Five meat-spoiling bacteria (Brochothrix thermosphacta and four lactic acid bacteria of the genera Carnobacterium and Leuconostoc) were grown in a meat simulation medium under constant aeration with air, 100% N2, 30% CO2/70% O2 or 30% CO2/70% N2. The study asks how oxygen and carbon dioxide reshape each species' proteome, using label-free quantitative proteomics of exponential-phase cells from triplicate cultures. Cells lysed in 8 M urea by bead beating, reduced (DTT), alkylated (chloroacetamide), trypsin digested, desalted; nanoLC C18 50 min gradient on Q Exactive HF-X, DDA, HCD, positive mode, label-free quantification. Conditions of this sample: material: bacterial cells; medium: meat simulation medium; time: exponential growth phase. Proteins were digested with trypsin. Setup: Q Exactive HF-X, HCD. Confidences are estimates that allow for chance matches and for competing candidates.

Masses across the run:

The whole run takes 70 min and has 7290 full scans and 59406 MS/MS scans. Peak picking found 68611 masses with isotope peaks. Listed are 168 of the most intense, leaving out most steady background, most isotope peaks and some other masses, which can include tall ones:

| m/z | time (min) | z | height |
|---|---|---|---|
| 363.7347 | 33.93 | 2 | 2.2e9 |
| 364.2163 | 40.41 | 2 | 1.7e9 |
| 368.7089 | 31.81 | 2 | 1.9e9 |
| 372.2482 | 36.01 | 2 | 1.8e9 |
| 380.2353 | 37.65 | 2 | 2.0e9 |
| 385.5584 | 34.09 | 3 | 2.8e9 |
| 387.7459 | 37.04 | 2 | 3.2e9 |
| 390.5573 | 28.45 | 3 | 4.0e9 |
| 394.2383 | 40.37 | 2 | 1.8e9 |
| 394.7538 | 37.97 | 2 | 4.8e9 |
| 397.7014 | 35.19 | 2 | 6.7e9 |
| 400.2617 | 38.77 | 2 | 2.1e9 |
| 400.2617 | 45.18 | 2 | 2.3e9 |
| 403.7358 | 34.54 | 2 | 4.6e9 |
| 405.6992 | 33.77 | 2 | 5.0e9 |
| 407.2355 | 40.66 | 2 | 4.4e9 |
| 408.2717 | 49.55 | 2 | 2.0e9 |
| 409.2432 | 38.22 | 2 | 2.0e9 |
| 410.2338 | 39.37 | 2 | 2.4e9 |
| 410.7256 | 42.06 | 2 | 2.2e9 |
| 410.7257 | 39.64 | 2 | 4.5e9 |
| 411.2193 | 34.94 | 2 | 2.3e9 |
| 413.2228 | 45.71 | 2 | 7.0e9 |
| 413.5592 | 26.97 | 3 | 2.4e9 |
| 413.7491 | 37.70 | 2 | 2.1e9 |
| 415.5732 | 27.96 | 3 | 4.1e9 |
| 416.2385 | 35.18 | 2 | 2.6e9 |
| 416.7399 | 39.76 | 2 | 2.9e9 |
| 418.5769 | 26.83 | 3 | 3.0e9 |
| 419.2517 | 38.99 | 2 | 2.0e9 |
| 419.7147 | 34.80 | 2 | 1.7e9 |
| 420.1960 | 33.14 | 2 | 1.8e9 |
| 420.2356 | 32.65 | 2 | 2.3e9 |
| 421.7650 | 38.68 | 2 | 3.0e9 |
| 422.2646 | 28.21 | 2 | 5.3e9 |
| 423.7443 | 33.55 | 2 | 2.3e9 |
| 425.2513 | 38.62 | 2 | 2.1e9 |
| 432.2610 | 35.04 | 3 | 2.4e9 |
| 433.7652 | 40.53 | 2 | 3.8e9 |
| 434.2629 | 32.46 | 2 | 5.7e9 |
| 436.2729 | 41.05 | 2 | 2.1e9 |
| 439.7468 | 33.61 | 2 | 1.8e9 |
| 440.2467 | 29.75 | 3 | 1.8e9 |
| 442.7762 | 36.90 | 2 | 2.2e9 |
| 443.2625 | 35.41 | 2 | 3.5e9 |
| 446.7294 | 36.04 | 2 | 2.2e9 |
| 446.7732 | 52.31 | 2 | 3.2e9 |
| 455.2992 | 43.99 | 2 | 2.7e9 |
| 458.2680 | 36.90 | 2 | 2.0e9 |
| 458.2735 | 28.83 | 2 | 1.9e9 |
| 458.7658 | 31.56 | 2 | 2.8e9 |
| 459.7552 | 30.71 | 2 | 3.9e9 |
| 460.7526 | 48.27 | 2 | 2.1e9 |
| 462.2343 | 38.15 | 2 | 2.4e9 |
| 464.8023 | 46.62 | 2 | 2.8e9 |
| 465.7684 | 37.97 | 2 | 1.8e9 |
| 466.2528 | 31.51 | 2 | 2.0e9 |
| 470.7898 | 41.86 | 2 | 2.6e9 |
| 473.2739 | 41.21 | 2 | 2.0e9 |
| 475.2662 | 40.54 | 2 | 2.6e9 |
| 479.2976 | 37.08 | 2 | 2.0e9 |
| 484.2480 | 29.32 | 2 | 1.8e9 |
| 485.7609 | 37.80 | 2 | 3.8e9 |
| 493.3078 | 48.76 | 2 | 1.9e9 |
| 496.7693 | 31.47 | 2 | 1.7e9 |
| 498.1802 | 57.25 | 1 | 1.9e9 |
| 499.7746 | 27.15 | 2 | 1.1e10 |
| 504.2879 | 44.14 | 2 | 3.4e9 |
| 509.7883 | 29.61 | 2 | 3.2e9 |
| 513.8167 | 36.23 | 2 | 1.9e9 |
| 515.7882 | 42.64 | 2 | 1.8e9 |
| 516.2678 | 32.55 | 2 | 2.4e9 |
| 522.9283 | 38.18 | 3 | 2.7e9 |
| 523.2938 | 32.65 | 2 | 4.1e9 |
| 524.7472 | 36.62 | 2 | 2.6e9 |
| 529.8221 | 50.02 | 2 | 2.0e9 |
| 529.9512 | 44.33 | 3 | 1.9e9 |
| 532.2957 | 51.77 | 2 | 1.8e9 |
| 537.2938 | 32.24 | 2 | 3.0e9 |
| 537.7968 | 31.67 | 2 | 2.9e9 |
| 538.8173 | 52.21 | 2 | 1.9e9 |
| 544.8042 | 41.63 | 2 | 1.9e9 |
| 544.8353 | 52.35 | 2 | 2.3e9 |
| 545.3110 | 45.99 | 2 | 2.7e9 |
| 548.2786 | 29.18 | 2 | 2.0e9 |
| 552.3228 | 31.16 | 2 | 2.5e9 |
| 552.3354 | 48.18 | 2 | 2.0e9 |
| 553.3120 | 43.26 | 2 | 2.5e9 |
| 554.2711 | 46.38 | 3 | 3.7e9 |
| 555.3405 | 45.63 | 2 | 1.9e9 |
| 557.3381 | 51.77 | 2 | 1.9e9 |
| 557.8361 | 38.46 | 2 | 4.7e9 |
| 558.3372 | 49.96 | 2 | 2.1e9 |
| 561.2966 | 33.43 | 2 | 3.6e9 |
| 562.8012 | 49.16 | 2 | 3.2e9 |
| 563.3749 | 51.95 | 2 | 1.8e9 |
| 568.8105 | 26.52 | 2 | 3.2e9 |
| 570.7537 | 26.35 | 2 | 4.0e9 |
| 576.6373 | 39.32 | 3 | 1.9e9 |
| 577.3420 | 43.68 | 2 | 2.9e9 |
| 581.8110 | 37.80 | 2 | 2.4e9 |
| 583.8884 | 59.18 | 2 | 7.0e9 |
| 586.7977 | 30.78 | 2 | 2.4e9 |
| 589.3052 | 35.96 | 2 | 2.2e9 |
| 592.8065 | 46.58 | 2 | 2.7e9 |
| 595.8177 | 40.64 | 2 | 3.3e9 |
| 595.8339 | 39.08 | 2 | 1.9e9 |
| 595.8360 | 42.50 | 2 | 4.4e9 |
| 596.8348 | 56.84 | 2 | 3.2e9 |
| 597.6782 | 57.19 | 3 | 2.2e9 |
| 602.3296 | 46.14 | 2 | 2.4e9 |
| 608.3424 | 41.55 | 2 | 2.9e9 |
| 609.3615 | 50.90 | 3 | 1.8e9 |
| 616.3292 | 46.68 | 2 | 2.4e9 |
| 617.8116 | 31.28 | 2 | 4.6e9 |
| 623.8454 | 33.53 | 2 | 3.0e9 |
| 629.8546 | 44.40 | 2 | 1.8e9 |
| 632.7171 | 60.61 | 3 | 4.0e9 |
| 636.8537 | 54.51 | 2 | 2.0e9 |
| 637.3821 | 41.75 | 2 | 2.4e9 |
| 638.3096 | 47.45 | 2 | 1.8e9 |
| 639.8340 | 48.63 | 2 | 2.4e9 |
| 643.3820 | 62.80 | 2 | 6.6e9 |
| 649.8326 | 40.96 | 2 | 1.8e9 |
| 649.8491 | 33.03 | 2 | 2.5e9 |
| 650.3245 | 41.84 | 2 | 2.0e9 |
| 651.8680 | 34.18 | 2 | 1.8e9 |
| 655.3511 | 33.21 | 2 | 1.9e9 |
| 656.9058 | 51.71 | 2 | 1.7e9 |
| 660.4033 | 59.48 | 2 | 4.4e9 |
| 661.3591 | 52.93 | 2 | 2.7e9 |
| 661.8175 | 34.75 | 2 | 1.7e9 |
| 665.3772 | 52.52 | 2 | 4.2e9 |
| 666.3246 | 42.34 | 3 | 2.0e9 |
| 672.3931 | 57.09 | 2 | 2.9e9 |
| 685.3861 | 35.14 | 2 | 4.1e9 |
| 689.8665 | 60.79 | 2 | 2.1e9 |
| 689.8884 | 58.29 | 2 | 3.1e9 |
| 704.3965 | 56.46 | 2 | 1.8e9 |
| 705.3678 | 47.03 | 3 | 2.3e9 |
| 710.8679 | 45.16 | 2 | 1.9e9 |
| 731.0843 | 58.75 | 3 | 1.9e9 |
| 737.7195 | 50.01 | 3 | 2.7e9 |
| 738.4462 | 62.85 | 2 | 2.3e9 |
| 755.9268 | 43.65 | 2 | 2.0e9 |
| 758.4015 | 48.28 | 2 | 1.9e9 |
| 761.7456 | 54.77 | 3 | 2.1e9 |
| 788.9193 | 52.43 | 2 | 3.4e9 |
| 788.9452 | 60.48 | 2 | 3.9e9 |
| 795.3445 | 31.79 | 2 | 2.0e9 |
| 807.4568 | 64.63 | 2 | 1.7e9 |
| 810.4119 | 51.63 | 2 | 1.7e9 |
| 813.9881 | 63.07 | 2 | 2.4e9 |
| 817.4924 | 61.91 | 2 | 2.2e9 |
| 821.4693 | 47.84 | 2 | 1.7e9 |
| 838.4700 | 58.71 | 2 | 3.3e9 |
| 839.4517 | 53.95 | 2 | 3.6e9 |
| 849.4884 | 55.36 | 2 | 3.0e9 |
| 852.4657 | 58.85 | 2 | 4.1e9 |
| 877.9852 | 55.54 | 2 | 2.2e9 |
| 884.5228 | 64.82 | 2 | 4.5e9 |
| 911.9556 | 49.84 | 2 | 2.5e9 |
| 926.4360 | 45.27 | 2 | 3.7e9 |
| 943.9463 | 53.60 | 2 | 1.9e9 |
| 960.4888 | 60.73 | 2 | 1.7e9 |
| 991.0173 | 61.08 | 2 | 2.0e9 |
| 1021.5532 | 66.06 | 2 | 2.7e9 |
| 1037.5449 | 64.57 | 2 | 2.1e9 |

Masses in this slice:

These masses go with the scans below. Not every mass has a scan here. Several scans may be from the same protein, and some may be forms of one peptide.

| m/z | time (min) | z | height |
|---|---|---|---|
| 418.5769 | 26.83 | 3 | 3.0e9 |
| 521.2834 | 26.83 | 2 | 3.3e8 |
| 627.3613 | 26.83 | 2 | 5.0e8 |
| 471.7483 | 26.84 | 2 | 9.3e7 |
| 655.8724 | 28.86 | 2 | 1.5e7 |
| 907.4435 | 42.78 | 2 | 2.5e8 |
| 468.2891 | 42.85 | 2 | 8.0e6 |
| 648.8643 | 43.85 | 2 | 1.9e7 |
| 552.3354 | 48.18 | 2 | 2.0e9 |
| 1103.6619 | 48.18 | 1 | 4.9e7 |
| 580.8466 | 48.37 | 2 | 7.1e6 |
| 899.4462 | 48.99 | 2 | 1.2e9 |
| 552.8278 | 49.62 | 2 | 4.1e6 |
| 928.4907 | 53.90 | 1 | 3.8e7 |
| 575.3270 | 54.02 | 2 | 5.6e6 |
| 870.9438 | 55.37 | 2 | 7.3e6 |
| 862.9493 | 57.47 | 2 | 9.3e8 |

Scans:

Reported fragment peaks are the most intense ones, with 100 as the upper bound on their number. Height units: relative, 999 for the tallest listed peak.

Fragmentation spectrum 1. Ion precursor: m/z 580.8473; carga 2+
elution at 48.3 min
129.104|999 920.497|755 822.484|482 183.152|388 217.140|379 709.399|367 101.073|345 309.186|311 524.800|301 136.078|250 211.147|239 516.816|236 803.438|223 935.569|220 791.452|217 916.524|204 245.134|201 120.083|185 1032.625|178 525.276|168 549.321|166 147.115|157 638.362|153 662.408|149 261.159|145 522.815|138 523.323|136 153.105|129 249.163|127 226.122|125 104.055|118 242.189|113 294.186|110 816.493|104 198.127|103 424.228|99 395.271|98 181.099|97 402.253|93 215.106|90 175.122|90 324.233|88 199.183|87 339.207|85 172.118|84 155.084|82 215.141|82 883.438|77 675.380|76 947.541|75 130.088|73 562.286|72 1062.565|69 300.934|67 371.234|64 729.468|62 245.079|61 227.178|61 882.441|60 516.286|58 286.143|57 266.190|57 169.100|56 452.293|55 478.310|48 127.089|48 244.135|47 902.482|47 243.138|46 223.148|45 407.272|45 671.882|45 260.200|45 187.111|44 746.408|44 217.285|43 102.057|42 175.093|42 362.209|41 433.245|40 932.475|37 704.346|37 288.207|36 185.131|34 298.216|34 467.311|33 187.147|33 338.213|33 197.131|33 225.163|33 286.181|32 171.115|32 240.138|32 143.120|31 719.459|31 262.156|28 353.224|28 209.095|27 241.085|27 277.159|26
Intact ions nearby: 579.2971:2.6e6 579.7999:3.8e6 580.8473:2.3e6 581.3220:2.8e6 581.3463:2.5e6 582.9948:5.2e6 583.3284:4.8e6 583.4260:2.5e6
Fragment annotation: 147.115 = y1 | 261.159 = y2 | 424.228 = y3 | 525.276 = y4 | 638.362 = y5 | 709.399 = y6 | 822.484 = y7 | 935.569 = y8 | 1032.625 = y9 | 516.816 = y9 2+ | 226.122 = b2 | 339.207 = b3 | 452.293 = b4 | 129.104 = y1-H2O | 130.088 = y1-NH3 | 244.135 = y2-NH3 | 719.459 = b7-H2O | 101.073 = a1 | 198.127 = a2 | 286.181 = int(ALT) | 298.216 = int(ILA) | 324.233 = int(PIL) | 395.271 = int(PILA) | 136.078 = imm(Y)
Match: [Carbamidomethyl]-APILALTYNK (prob. 85%)

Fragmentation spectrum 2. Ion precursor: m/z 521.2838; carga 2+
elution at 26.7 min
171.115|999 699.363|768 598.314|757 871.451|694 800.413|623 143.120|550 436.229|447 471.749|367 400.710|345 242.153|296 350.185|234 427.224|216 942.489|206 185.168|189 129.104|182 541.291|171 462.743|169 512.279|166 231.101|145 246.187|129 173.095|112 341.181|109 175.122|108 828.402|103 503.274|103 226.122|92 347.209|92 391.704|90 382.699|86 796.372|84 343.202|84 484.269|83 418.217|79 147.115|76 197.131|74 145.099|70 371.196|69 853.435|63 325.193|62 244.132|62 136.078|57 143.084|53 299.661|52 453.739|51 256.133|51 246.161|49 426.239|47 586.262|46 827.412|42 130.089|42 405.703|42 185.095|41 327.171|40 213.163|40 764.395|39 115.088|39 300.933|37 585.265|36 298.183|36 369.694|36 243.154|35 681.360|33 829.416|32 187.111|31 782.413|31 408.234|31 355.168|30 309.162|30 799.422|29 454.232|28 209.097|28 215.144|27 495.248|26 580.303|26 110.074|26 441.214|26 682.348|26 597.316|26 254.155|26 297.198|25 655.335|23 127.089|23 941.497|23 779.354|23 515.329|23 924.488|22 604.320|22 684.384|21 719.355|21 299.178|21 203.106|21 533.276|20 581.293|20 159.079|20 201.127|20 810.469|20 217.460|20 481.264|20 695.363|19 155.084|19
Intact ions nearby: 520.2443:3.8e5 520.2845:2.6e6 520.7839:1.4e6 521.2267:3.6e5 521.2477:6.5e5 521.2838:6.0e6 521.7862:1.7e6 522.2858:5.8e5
Fragment annotation: 175.122 = y1 | 246.161 = y2 | 347.209 = y3 | 484.269 = y4 | 541.291 = y5 | 598.314 = y6 | 299.661 = y6 2+ | 699.363 = y7 | 350.185 = y7 2+ | 800.413 = y8 | 400.710 = y8 2+ | 871.451 = y9 | 436.229 = y9 2+ | 942.489 = y10 | 471.749 = y10 2+ | 171.115 = b2 | 242.153 = b3 | 343.202 = b4 | 695.363 = b8 | 580.303 = y6-H2O | 581.293 = y6-NH3 | 341.181 = y7-H2O 2+ | 391.704 = y8-H2O 2+ | 853.435 = y9-H2O | 427.224 = y9-H2O 2+ | 462.743 = y10-H2O 2+ | 325.193 = b4-H2O | 426.239 = b5-H2O | 143.120 = a2 | 512.279 = prec-H2O 2+ | 115.088 = int(AA-CO) | 143.084 = int(AA) | 145.099 = int(AT-CO) | 155.084 = int(AT-H2O) | 159.079 = int(TG) | 173.095 = int(AT) | 185.095 = int(TT-H2O) | 203.106 = int(TT) | 226.122 = int(AAT-H2O) | 244.132 = int(AAT) | 110.074 = imm(H)
Match: VAATTGGHTAR (prob. 99%)

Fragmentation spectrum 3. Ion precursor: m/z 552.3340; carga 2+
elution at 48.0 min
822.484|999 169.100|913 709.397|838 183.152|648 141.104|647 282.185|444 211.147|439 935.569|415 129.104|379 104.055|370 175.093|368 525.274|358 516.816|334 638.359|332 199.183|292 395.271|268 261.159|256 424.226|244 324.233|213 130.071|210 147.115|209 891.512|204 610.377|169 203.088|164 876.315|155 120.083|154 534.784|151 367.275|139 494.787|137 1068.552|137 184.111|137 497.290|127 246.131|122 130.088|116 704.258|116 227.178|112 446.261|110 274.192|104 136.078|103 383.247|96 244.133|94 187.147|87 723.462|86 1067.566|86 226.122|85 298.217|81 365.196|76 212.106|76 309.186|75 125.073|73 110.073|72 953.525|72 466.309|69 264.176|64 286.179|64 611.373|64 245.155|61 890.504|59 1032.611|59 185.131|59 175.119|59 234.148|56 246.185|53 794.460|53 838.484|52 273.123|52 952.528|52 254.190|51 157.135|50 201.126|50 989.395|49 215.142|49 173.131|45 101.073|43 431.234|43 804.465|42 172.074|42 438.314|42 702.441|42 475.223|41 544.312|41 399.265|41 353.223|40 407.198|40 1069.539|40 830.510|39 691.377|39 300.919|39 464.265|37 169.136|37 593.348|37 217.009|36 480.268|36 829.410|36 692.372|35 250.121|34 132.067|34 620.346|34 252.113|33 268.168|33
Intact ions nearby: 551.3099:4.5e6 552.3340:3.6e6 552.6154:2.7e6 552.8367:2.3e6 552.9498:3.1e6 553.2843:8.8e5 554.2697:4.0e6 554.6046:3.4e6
Against scan 1, this peptide measures about 57.03 Da lighter. The peaks in common include scan 1's y2, y3, y4, y5, y6, y7, y8 and y9 2+. Shifted by that mass: that scan's b2 to 169.100, b3 to 282.185, b4 to 395.271.
Fragment annotation: 147.115 = y1 | 261.159 = y2 | 424.226 = y3 | 525.274 = y4 | 638.359 = y5 | 709.397 = y6 | 822.484 = y7 | 935.569 = y8 | 516.816 = y9 2+ | 169.100 = b2 | 282.185 = b3 | 395.271 = b4 | 466.309 = b5 | 129.104 = y1-H2O | 130.088 = y1-NH3 | 244.133 = y2-NH3 | 407.198 = y3-NH3 | 620.346 = y5-H2O | 692.372 = y6-NH3 | 264.176 = b3-H2O | 141.104 = a2 | 254.190 = a3 | 367.275 = a4 | 438.314 = a5 | 157.135 = int(LA-CO) | 183.152 = int(PI-CO) | 185.131 = int(LA) | 187.147 = int(LT-CO) | 199.183 = int(IL-CO) | 211.147 = int(PI) | 215.142 = int(LT) | 227.178 = int(IL) | 268.168 = int(ALT-H2O) | 286.179 = int(ALT) | 298.217 = int(ILA) | 324.233 = int(PIL) | 399.265 = int(LALT) | 136.078 = imm(Y)
Match: APILALTYNK (prob. 99%)

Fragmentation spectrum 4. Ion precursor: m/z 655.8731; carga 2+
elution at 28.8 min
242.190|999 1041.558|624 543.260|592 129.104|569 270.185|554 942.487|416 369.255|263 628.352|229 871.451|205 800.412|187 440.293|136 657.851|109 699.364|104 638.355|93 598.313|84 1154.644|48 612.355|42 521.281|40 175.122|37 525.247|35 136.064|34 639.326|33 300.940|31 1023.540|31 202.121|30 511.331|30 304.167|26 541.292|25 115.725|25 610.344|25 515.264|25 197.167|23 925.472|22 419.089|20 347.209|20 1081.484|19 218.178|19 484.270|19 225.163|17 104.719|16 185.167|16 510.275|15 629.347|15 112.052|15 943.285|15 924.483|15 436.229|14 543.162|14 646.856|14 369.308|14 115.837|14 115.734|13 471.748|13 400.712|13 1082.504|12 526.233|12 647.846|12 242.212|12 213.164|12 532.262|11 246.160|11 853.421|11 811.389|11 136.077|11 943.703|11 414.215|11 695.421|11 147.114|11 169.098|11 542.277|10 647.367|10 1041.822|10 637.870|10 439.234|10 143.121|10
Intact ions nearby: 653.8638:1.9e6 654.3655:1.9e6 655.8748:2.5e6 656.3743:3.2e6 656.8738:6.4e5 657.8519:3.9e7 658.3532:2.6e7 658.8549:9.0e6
Against scan 2, this peptide measures about 269.18 Da heavier. Shared peaks include that scan's y6, y7, y8, y8 2+, y9, y9 2+, y10 and y10 2+. Moved by the same mass: scan 2's b2 to 440.293 (b4 here), b3 to 511.331 (b5 here).
Fragment annotation: 175.122 = y1 | 246.160 = y2 | 347.209 = y3 | 484.270 = y4 | 541.292 = y5 | 598.313 = y6 | 699.364 = y7 | 800.412 = y8 | 400.712 = y8 2+ | 871.451 = y9 | 436.229 = y9 2+ | 942.487 = y10 | 471.748 = y10 2+ | 1041.558 = y11 | 521.281 = y11 2+ | 1154.644 = y12 | 270.185 = b2 | 369.255 = b3 | 440.293 = b4 | 511.331 = b5 | 924.483 = y10-H2O | 1023.540 = y11-H2O | 695.421 = b7-H2O | 129.104 = a1 | 242.190 = a2 | 185.167 = int(IV-CO) | 213.164 = int(IV)
Match: [Carbamidomethyl]-VIVAATTGGHTAR (prob. 80%)

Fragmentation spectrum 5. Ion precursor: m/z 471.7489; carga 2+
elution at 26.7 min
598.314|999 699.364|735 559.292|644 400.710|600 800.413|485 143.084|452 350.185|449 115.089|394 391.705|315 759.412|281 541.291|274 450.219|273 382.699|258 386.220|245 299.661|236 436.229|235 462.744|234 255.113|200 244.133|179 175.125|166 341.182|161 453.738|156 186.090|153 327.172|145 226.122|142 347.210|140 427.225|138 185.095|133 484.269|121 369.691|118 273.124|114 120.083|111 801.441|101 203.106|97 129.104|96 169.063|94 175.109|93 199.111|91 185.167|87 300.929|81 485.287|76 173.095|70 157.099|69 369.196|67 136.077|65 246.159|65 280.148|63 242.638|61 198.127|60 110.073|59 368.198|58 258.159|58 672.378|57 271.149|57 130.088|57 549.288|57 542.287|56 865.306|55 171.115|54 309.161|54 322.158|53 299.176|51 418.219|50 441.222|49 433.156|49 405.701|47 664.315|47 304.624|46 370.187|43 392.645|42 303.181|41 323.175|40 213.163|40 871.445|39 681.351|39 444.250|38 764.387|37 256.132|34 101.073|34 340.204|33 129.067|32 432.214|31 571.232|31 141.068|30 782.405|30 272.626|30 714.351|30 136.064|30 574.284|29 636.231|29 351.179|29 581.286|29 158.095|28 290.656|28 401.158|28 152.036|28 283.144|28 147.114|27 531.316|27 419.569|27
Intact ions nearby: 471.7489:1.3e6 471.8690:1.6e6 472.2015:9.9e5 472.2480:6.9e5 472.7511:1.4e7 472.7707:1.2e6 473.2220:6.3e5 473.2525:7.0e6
Against scan 2, the neutral mass is about 99.07 Da lighter. The two peak together, so the shorter may have broken off the longer in the ion source. Recurring here: that scan's y6, y6 2+, y7, y7 2+, y8, y8 2+, y9 and y9 2+. Moved by the same mass: scan 2's b3 to 143.084 (b2 here), b4 to 244.133 (b3 here).
Fragment annotation: 246.159 = y2 | 347.210 = y3 | 484.269 = y4 | 541.291 = y5 | 271.149 = y5 2+ | 598.314 = y6 | 299.661 = y6 2+ | 699.364 = y7 | 350.185 = y7 2+ | 800.413 = y8 | 400.710 = y8 2+ | 871.445 = y9 | 436.229 = y9 2+ | 143.084 = b2 | 244.133 = b3 | 158.095 = y1-NH3 | 581.286 = y6-NH3 | 290.656 = y6-H2O 2+ | 681.351 = y7-H2O | 341.182 = y7-H2O 2+ | 782.405 = y8-H2O | 391.705 = y8-H2O 2+ | 427.225 = y9-H2O 2+ | 226.122 = b3-H2O | 327.172 = b4-H2O | 115.089 = a2 | 462.744 = prec-H2O 2+ | 173.095 = int(AT) | 175.109 = int(TT-CO) | 185.095 = int(TT-H2O) | 203.106 = int(TT) | 110.073 = imm(H)
Match: AATTGGHTAR (prob. 99%)

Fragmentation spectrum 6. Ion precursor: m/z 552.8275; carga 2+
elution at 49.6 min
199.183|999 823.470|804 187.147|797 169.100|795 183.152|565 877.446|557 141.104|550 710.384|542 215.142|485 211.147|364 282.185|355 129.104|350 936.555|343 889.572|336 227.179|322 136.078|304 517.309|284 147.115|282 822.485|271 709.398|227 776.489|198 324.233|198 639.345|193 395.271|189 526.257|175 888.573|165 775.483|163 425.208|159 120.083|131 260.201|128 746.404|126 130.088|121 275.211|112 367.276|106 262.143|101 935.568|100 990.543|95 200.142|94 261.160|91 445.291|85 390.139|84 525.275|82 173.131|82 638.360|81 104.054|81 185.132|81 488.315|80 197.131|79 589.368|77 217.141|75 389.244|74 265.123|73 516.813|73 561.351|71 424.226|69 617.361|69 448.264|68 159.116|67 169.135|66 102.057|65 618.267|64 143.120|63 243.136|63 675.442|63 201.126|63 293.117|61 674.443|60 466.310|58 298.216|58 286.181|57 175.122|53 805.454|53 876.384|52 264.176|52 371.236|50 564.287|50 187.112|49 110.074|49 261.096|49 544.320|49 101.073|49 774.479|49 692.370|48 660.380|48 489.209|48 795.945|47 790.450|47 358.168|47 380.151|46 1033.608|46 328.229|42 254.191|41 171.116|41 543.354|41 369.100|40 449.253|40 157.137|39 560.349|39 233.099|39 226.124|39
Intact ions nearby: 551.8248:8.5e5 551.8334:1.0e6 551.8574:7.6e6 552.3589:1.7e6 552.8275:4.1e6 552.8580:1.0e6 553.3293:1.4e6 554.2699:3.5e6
Relative to scan 3, this peptide measures about 0.99 Da heavier. The peaks in common include that scan's b2, b3, b4, b5 and y1. Shifted by that mass: that scan's y2 to 262.143, y3 to 425.208, y4 to 526.257, y5 to 639.345, y6 to 710.384.
Fragment annotation: 147.115 = y1 | 262.143 = y2 | 425.208 = y3 | 526.257 = y4 | 639.345 = y5 | 710.384 = y6 | 823.470 = y7 | 936.555 = y8 | 1033.608 = y9 | 517.309 = y9 2+ | 169.100 = b2 | 282.185 = b3 | 395.271 = b4 | 466.310 = b5 | 129.104 = y1-H2O | 130.088 = y1-NH3 | 692.370 = y6-H2O | 805.454 = y7-H2O | 264.176 = b3-H2O | 141.104 = a2 | 254.191 = a3 | 367.276 = a4 | 286.181 = int(ALT) | 298.216 = int(ILA) | 324.233 = int(PIL) | 380.151 = int(TYN[Deamidated]) | 136.078 = imm(Y)
Match: APILALTYN[Deamidated]K (prob. 98%)

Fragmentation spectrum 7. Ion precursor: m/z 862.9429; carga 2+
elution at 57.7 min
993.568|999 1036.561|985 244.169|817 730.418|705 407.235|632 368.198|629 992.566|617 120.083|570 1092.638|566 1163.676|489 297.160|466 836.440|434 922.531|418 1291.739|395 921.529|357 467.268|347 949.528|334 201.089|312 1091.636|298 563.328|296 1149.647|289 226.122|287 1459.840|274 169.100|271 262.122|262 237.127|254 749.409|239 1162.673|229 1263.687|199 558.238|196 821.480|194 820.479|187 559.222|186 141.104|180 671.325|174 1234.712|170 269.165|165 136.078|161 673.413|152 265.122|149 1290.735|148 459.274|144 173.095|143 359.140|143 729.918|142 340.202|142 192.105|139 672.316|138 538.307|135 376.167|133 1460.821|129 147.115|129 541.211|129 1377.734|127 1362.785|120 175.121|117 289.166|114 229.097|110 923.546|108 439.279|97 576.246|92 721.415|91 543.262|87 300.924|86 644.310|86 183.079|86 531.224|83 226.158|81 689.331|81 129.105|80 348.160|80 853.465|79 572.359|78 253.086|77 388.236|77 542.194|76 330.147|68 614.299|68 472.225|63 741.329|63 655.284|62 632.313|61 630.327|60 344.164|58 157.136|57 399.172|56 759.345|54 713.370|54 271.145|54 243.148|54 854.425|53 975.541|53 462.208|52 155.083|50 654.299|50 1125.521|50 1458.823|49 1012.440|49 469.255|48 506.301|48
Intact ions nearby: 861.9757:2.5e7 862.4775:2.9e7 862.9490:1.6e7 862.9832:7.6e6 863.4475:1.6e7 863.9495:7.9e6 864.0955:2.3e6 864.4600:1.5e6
Fragment annotation: 147.115 = y1 | 244.169 = y2 | 407.235 = y3 | 506.301 = y4 | 563.328 = y5 | 749.409 = y6 | 836.440 = y7 | 949.528 = y8 | 1036.561 = y9 | 1149.647 = y10 | 1263.687 = y11 | 1377.734 = y12 | 201.089 = b2 | 348.160 = b3 | 462.208 = b4 | 576.246 = b5 | 689.331 = b6 | 129.105 = y1-H2O | 226.158 = y2-H2O | 183.079 = b2-H2O | 330.147 = b3-H2O | 558.238 = b5-H2O | 559.222 = b5-NH3 | 671.325 = b6-H2O | 759.345 = b7-NH3 | 173.095 = a2 | 854.425 = prec-NH3 2+ | 376.167 = int(FNN) | 120.083 = imm(F) | 136.078 = imm(Y)
Match: EAFNNLSLSWGVYPK (prob. 90%)
Likely co-fragmented peptide: YTPAGAAVATFTLAVNR (2+), giving 175.121 = y1 | 265.122 = b2 | 289.166 = y2 | 388.236 = y3 | 459.274 = y4 | 572.359 = y5 | 632.313 = b7 | 673.413 = y6 | 820.479 = y7 | 921.529 = y8 | 992.566 = y9 | 1091.636 = y10 | 1162.673 = y11 | 1290.735 = y13 | 1458.823 = y15

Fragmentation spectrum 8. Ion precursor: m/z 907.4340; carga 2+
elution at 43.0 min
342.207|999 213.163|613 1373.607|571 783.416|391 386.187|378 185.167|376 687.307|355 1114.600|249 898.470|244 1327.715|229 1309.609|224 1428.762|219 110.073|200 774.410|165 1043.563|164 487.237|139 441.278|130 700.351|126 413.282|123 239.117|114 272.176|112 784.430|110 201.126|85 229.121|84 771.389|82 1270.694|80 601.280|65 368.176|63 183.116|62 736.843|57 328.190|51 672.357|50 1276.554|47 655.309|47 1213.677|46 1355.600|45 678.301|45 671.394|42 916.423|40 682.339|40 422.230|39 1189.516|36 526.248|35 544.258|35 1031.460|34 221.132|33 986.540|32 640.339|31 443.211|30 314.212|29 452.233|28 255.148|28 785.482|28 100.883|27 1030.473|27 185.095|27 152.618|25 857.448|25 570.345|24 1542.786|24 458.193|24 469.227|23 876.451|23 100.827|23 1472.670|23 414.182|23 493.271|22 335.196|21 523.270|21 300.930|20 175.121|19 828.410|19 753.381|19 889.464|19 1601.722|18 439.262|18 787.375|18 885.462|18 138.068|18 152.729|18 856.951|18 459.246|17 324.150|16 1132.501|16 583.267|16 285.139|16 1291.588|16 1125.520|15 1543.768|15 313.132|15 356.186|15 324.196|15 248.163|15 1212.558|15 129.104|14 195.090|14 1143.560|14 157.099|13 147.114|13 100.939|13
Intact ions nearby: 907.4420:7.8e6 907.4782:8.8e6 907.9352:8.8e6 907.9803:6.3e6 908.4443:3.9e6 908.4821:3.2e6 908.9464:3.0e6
Fragment annotation: 147.114 = y1 | 248.163 = y2 | 335.196 = y3 | 422.230 = y4 | 493.271 = y5 | 640.339 = y6 | 787.375 = y7 | 916.423 = y8 | 1031.460 = y9 | 1132.501 = y10 | 1189.516 = y11 | 1276.554 = y12 | 1373.607 = y13 | 687.307 = y13 2+ | 1472.670 = y14 | 736.843 = y14 2+ | 1601.722 = y15 | 213.163 = b2 | 342.207 = b3 | 441.278 = b4 | 898.470 = b9 | 129.104 = y1-H2O | 1125.520 = y11-CH4SO | 1212.558 = y12-CH4SO | 1309.609 = y13-CH4SO | 1355.600 = y13-H2O | 655.309 = y13-CH4SO 2+ | 678.301 = y13-H2O 2+ | 324.196 = b3-H2O | 185.167 = a2 | 314.212 = a3 | 413.282 = a4 | 157.099 = int(PS-CO) | 185.095 = int(PS) | 201.126 = int(VE-CO) | 229.121 = int(VE) | 328.190 = int(VEV) | 458.193 = int(PSGTD)
Match: LVEVPSGTDEM[Oxidation]FASSTK (prob. 90%)

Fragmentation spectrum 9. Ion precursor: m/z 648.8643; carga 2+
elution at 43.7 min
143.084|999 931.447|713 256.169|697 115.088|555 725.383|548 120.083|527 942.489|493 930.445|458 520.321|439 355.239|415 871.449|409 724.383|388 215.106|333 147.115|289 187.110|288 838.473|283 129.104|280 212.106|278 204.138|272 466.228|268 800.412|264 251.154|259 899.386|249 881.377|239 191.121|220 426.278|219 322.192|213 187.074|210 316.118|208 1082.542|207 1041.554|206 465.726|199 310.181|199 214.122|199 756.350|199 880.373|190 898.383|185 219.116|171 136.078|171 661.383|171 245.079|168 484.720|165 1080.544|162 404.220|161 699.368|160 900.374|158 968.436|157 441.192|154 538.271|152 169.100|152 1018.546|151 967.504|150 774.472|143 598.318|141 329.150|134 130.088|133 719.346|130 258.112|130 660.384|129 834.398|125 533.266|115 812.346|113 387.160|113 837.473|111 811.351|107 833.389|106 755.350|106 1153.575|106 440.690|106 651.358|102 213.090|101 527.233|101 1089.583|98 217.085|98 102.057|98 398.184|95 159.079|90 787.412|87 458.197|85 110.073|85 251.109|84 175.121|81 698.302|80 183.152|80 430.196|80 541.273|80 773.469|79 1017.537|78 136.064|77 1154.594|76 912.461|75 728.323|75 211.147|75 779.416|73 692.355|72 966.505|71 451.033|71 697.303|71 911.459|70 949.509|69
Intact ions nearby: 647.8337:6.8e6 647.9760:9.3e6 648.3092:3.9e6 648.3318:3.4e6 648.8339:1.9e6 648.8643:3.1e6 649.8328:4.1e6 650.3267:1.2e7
Relative to scan 2, the neutral mass is about 255.16 Da heavier. The peaks in common include that scan's y1, y6, y7, y8, y9 and y10. Moved by the same mass: scan 2's b2 to 426.278 (b4 here).
Fragment annotation: 175.121 = y1 | 598.318 = y6 | 699.368 = y7 | 800.412 = y8 | 871.449 = y9 | 942.489 = y10 | 1041.554 = y11 | 143.084 = b1 | 256.169 = b2 | 355.239 = b3 | 426.278 = b4 | 115.088 = a1 | 110.073 = imm(H)
Match: [Carbamyl]-VIVAATTGGHTAR (prob. 85%)

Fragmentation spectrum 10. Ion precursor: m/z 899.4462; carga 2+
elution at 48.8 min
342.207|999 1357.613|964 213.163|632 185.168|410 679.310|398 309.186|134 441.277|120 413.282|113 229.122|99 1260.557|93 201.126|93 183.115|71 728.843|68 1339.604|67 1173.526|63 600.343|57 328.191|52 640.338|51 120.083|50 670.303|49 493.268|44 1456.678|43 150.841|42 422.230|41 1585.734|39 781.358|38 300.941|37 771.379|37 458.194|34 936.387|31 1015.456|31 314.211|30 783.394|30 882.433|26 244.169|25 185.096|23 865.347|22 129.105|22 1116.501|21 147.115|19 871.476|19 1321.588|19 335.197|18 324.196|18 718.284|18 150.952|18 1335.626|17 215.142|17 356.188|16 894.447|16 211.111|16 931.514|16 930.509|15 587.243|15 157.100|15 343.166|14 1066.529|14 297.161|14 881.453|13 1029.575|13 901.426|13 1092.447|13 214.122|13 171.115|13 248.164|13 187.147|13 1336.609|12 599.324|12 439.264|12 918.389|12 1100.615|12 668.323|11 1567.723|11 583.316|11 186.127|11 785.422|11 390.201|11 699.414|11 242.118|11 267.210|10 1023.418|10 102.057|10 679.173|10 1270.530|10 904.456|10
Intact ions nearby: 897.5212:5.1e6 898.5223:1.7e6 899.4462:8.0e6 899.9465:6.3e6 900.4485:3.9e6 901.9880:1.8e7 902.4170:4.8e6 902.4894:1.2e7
Relative to scan 8, this peptide measures about 15.98 Da lighter. The peaks in common include scan 8's b3, b4, y1, y2, y3, y4, y5 and y6. Moved by the same mass, divided by the ion's charge: scan 8's y10 to 1116.501, y11 to 1173.526, y12 to 1260.557, y13 to 1357.613, y13 2+ to 679.310.
Fragment annotation: 147.115 = y1 | 248.164 = y2 | 335.197 = y3 | 422.230 = y4 | 493.268 = y5 | 640.338 = y6 | 771.379 = y7 | 1015.456 = y9 | 1116.501 = y10 | 1173.526 = y11 | 1260.557 = y12 | 1357.613 = y13 | 679.310 = y13 2+ | 1456.678 = y14 | 728.843 = y14 2+ | 1585.734 = y15 | 213.163 = b2 | 342.207 = b3 | 441.277 = b4 | 129.105 = y1-H2O | 1339.604 = y13-H2O | 670.303 = y13-H2O 2+ | 1567.723 = y15-H2O | 324.196 = b3-H2O | 185.168 = a2 | 314.211 = a3 | 413.282 = a4 | 157.100 = int(PS-CO) | 185.096 = int(PS) | 201.126 = int(VE-CO) | 211.111 = int(VE-H2O) | 229.122 = int(VE) | 242.118 = int(PSG) | 328.191 = int(VEV) | 343.166 = int(PSGT) | 458.194 = int(PSGTD) | 587.243 = int(PSGTDE) | 102.057 = imm(E) | 120.083 = imm(F)
Match: LVEVPSGTDEMFASSTK (prob. 99%)

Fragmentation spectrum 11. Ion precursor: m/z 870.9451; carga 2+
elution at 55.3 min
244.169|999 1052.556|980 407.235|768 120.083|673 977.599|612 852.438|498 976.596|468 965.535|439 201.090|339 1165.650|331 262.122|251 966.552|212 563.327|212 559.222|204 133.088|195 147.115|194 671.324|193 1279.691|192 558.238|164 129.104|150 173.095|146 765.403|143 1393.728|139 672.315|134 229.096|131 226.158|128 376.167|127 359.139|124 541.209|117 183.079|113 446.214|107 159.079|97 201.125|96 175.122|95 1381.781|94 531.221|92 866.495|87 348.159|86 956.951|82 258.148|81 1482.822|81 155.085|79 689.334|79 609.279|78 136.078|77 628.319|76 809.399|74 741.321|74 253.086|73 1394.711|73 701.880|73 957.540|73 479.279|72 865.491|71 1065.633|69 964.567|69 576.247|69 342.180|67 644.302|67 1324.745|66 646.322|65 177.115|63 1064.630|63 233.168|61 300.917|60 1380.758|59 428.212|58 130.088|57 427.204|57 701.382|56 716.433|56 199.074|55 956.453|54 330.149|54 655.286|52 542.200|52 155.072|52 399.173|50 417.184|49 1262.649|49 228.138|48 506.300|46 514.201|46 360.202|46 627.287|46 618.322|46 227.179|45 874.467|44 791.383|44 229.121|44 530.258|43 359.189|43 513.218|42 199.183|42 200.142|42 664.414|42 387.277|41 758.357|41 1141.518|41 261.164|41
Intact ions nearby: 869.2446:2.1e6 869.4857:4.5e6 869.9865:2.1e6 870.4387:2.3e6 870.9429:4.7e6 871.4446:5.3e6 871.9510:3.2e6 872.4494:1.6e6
Against scan 7, the neutral mass is about 16.00 Da heavier. Shared peaks include scan 7's b3, b5, b6, y1, y2, y3, y4 and y5. Moved by the same mass: scan 7's y6 to 765.403, y7 to 852.438, y9 to 1052.556, y10 to 1165.650, y11 to 1279.691.
Fragment annotation: 147.115 = y1 | 244.169 = y2 | 407.235 = y3 | 506.300 = y4 | 563.327 = y5 | 765.403 = y6 | 852.438 = y7 | 1052.556 = y9 | 1165.650 = y10 | 1279.691 = y11 | 1393.728 = y12 | 201.090 = b2 | 348.159 = b3 | 576.247 = b5 | 689.334 = b6 | 129.104 = y1-H2O | 130.088 = y1-NH3 | 226.158 = y2-H2O | 1262.649 = y11-NH3 | 183.079 = b2-H2O | 330.149 = b3-H2O | 558.238 = b5-H2O | 559.222 = b5-NH3 | 671.324 = b6-H2O | 672.315 = b6-NH3 | 758.357 = b7-H2O | 173.095 = a2 | 200.142 = int(NL-CO) | 201.125 = int(LS) | 228.138 = int(NL) | 229.096 = int(NN) | 262.122 = int(FN) | 342.180 = int(NNL) | 376.167 = int(FNN) | 120.083 = imm(F) | 136.078 = imm(Y)
Match: EAFNNLSLSW[Oxidation]GVYPK (prob. 90%)

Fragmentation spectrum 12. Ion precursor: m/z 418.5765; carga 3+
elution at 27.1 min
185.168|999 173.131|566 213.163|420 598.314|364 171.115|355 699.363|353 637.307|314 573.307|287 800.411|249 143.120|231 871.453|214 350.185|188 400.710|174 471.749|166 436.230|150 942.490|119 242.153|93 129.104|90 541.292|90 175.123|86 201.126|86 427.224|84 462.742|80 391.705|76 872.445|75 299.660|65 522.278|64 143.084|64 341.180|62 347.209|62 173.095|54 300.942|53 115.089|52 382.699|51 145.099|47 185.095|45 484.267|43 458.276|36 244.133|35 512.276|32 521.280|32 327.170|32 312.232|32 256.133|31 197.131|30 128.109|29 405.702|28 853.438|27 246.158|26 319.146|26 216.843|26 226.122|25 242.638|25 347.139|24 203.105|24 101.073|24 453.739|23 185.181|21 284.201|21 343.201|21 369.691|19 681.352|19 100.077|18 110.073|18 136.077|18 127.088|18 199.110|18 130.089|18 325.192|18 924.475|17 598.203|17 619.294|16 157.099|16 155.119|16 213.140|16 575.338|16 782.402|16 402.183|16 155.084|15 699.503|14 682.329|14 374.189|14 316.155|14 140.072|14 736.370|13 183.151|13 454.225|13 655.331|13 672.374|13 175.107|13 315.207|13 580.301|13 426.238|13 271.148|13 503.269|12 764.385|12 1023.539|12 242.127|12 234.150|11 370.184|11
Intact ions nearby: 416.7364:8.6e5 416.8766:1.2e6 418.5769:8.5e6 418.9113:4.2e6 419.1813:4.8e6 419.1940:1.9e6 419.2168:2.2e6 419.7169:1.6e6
Relative to scan 9, this peptide measures about 43.01 Da lighter. Recurring here: that scan's y1, y6, y7, y8, y9 and y10. Shifted by that mass: scan 9's b2 to 213.163, b3 to 312.232.
Fragment annotation: 175.123 = y1 | 246.158 = y2 | 347.209 = y3 | 484.267 = y4 | 242.638 = y4 2+ | 541.292 = y5 | 271.148 = y5 2+ | 598.314 = y6 | 299.660 = y6 2+ | 699.363 = y7 | 350.185 = y7 2+ | 800.411 = y8 | 400.710 = y8 2+ | 871.453 = y9 | 436.230 = y9 2+ | 942.490 = y10 | 471.749 = y10 2+ | 521.280 = y11 2+ | 213.163 = b2 | 312.232 = b3 | 580.301 = y6-H2O | 681.352 = y7-H2O | 682.329 = y7-NH3 | 341.180 = y7-H2O 2+ | 782.402 = y8-H2O | 391.705 = y8-H2O 2+ | 853.438 = y9-H2O | 427.224 = y9-H2O 2+ | 924.475 = y10-H2O | 462.742 = y10-H2O 2+ | 1023.539 = y11-H2O | 512.276 = y11-H2O 2+ | 185.168 = a2 | 115.089 = int(AA-CO) | 143.084 = int(AA) | 143.120 = int(VA-CO) | 145.099 = int(AT-CO) | 155.084 = int(AT-H2O) | 171.115 = int(VA) | 173.095 = int(AT) | 185.095 = int(TT-H2O) | 203.105 = int(TT) | 226.122 = int(AAT-H2O) | 242.153 = int(VAA) | 244.133 = int(AAT) | 284.201 = int(IVA) | 343.201 = int(VAAT) | 110.073 = imm(H)
Match: VIVAATTGGHTAR (prob. 99%)

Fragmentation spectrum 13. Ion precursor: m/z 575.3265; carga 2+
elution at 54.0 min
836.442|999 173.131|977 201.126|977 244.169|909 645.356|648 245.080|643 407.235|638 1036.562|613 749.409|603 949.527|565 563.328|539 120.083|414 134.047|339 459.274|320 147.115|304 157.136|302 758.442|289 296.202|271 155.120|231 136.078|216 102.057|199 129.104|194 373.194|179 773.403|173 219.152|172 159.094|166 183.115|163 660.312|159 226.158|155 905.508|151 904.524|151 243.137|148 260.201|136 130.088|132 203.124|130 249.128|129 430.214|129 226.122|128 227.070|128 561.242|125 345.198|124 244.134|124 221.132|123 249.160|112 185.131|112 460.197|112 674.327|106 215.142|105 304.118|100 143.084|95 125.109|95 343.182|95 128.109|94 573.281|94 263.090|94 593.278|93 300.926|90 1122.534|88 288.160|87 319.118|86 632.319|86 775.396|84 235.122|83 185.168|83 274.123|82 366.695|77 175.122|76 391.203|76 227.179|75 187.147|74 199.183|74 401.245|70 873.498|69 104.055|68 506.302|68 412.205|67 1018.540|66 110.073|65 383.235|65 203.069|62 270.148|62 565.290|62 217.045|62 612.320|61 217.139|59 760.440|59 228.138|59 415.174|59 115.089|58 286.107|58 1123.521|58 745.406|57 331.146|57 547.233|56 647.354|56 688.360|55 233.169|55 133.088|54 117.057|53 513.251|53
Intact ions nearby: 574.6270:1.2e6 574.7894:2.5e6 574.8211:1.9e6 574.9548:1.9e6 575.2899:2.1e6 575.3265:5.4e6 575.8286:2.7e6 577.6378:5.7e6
Against scan 7, this peptide measures about 575.23 Da lighter. The peaks in common include that scan's y2, y3, y4, y5, y6, y7, y8 and y9.
Fragment annotation: 147.115 = y1 | 244.169 = y2 | 407.235 = y3 | 506.302 = y4 | 563.328 = y5 | 749.409 = y6 | 836.442 = y7 | 949.527 = y8 | 1036.562 = y9 | 201.126 = b2 | 401.245 = b4 | 129.104 = y1-H2O | 130.088 = y1-NH3 | 226.158 = y2-H2O | 366.695 = y6-NH3 2+ | 183.115 = b2-H2O | 296.202 = b3-H2O | 383.235 = b4-H2O | 173.131 = a2 | 270.148 = int(SLS-H2O) | 274.123 = int(SW) | 288.160 = int(SLS) | 331.146 = int(SWG) | 343.182 = int(WGV) | 430.214 = int(SWGV) | 136.078 = imm(Y) | 159.094 = imm(W)
Match: LSLSWGVYPK (prob. 99%)

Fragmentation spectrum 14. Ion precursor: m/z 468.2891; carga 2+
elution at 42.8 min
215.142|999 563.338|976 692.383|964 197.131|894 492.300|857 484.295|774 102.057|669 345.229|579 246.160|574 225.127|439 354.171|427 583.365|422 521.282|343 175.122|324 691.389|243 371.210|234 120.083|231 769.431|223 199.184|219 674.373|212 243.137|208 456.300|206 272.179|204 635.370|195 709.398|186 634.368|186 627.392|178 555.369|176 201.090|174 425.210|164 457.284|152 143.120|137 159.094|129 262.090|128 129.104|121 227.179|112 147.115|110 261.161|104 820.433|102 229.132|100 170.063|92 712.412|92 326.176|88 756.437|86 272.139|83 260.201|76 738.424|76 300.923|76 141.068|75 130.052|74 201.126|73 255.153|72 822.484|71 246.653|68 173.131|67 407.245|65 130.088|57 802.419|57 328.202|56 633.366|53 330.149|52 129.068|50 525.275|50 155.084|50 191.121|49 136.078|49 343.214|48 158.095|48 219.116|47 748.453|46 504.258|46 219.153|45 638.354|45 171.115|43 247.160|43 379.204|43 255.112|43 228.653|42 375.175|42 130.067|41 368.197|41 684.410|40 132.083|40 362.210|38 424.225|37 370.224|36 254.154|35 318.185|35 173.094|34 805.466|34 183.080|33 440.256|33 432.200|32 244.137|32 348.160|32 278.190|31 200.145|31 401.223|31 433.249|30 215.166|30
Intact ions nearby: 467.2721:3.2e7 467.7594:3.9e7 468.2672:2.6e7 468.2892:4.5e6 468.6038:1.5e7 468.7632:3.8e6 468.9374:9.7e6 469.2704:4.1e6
Relative to scan 3, this peptide measures about 168.09 Da lighter. The peaks in common include that scan's y1, y2, y3, y4, y5, y6 and y7. Moved by the same mass: scan 3's b4 to 227.179 (b2 here).
Fragment annotation: 147.115 = y1 | 261.161 = y2 | 424.225 = y3 | 525.275 = y4 | 638.354 = y5 | 709.398 = y6 | 822.484 = y7 | 227.179 = b2 | 129.104 = y1-H2O | 130.088 = y1-NH3 | 691.389 = y6-H2O | 199.184 = a2 | 136.078 = imm(Y)
Match: ILALTYNK (prob. 90%)

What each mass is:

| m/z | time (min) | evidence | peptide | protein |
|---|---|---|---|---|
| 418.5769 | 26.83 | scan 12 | VIVAATTGGHTAR | pyk |
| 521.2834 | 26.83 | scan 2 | VAATTGGHTAR | pyk |
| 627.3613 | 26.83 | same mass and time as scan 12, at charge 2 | VIVAATTGGHTAR | pyk |
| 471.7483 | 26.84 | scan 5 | AATTGGHTAR | pyk |
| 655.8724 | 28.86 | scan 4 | [Carbamidomethyl]-VIVAATTGGHTAR (uncertain) | pyk, if the peptide is right |
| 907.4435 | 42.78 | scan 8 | LVEVPSGTDEM[Oxidation]FASSTK | pyk |
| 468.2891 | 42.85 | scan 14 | ILALTYNK | pyk |
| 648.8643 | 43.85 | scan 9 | [Carbamyl]-VIVAATTGGHTAR | pyk |
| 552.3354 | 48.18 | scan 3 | APILALTYNK | pyk |
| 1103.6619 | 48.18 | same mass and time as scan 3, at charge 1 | APILALTYNK | pyk |
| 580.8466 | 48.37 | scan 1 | [Carbamidomethyl]-APILALTYNK | pyk |
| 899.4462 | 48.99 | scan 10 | LVEVPSGTDEMFASSTK | pyk |
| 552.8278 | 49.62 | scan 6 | APILALTYN[Deamidated]K | pyk |
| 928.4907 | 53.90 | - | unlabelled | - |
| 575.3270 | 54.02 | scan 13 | LSLSWGVYPK | pyk |
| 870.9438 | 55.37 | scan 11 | EAFNNLSLSW[Oxidation]GVYPK | pyk |
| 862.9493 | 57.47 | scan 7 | EAFNNLSLSWGVYPK | pyk |

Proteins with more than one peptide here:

- Scans 1, 2, 3, 5, 6, 7, 8, 9, 10, 11, 12, 13 and 14: 8 peptides of Pyruvate kinase (pyk, A0A1D2LXA8). These scans cover residues 375-387 and 396-437 of its 474 residues. Scan 4 may belong here too.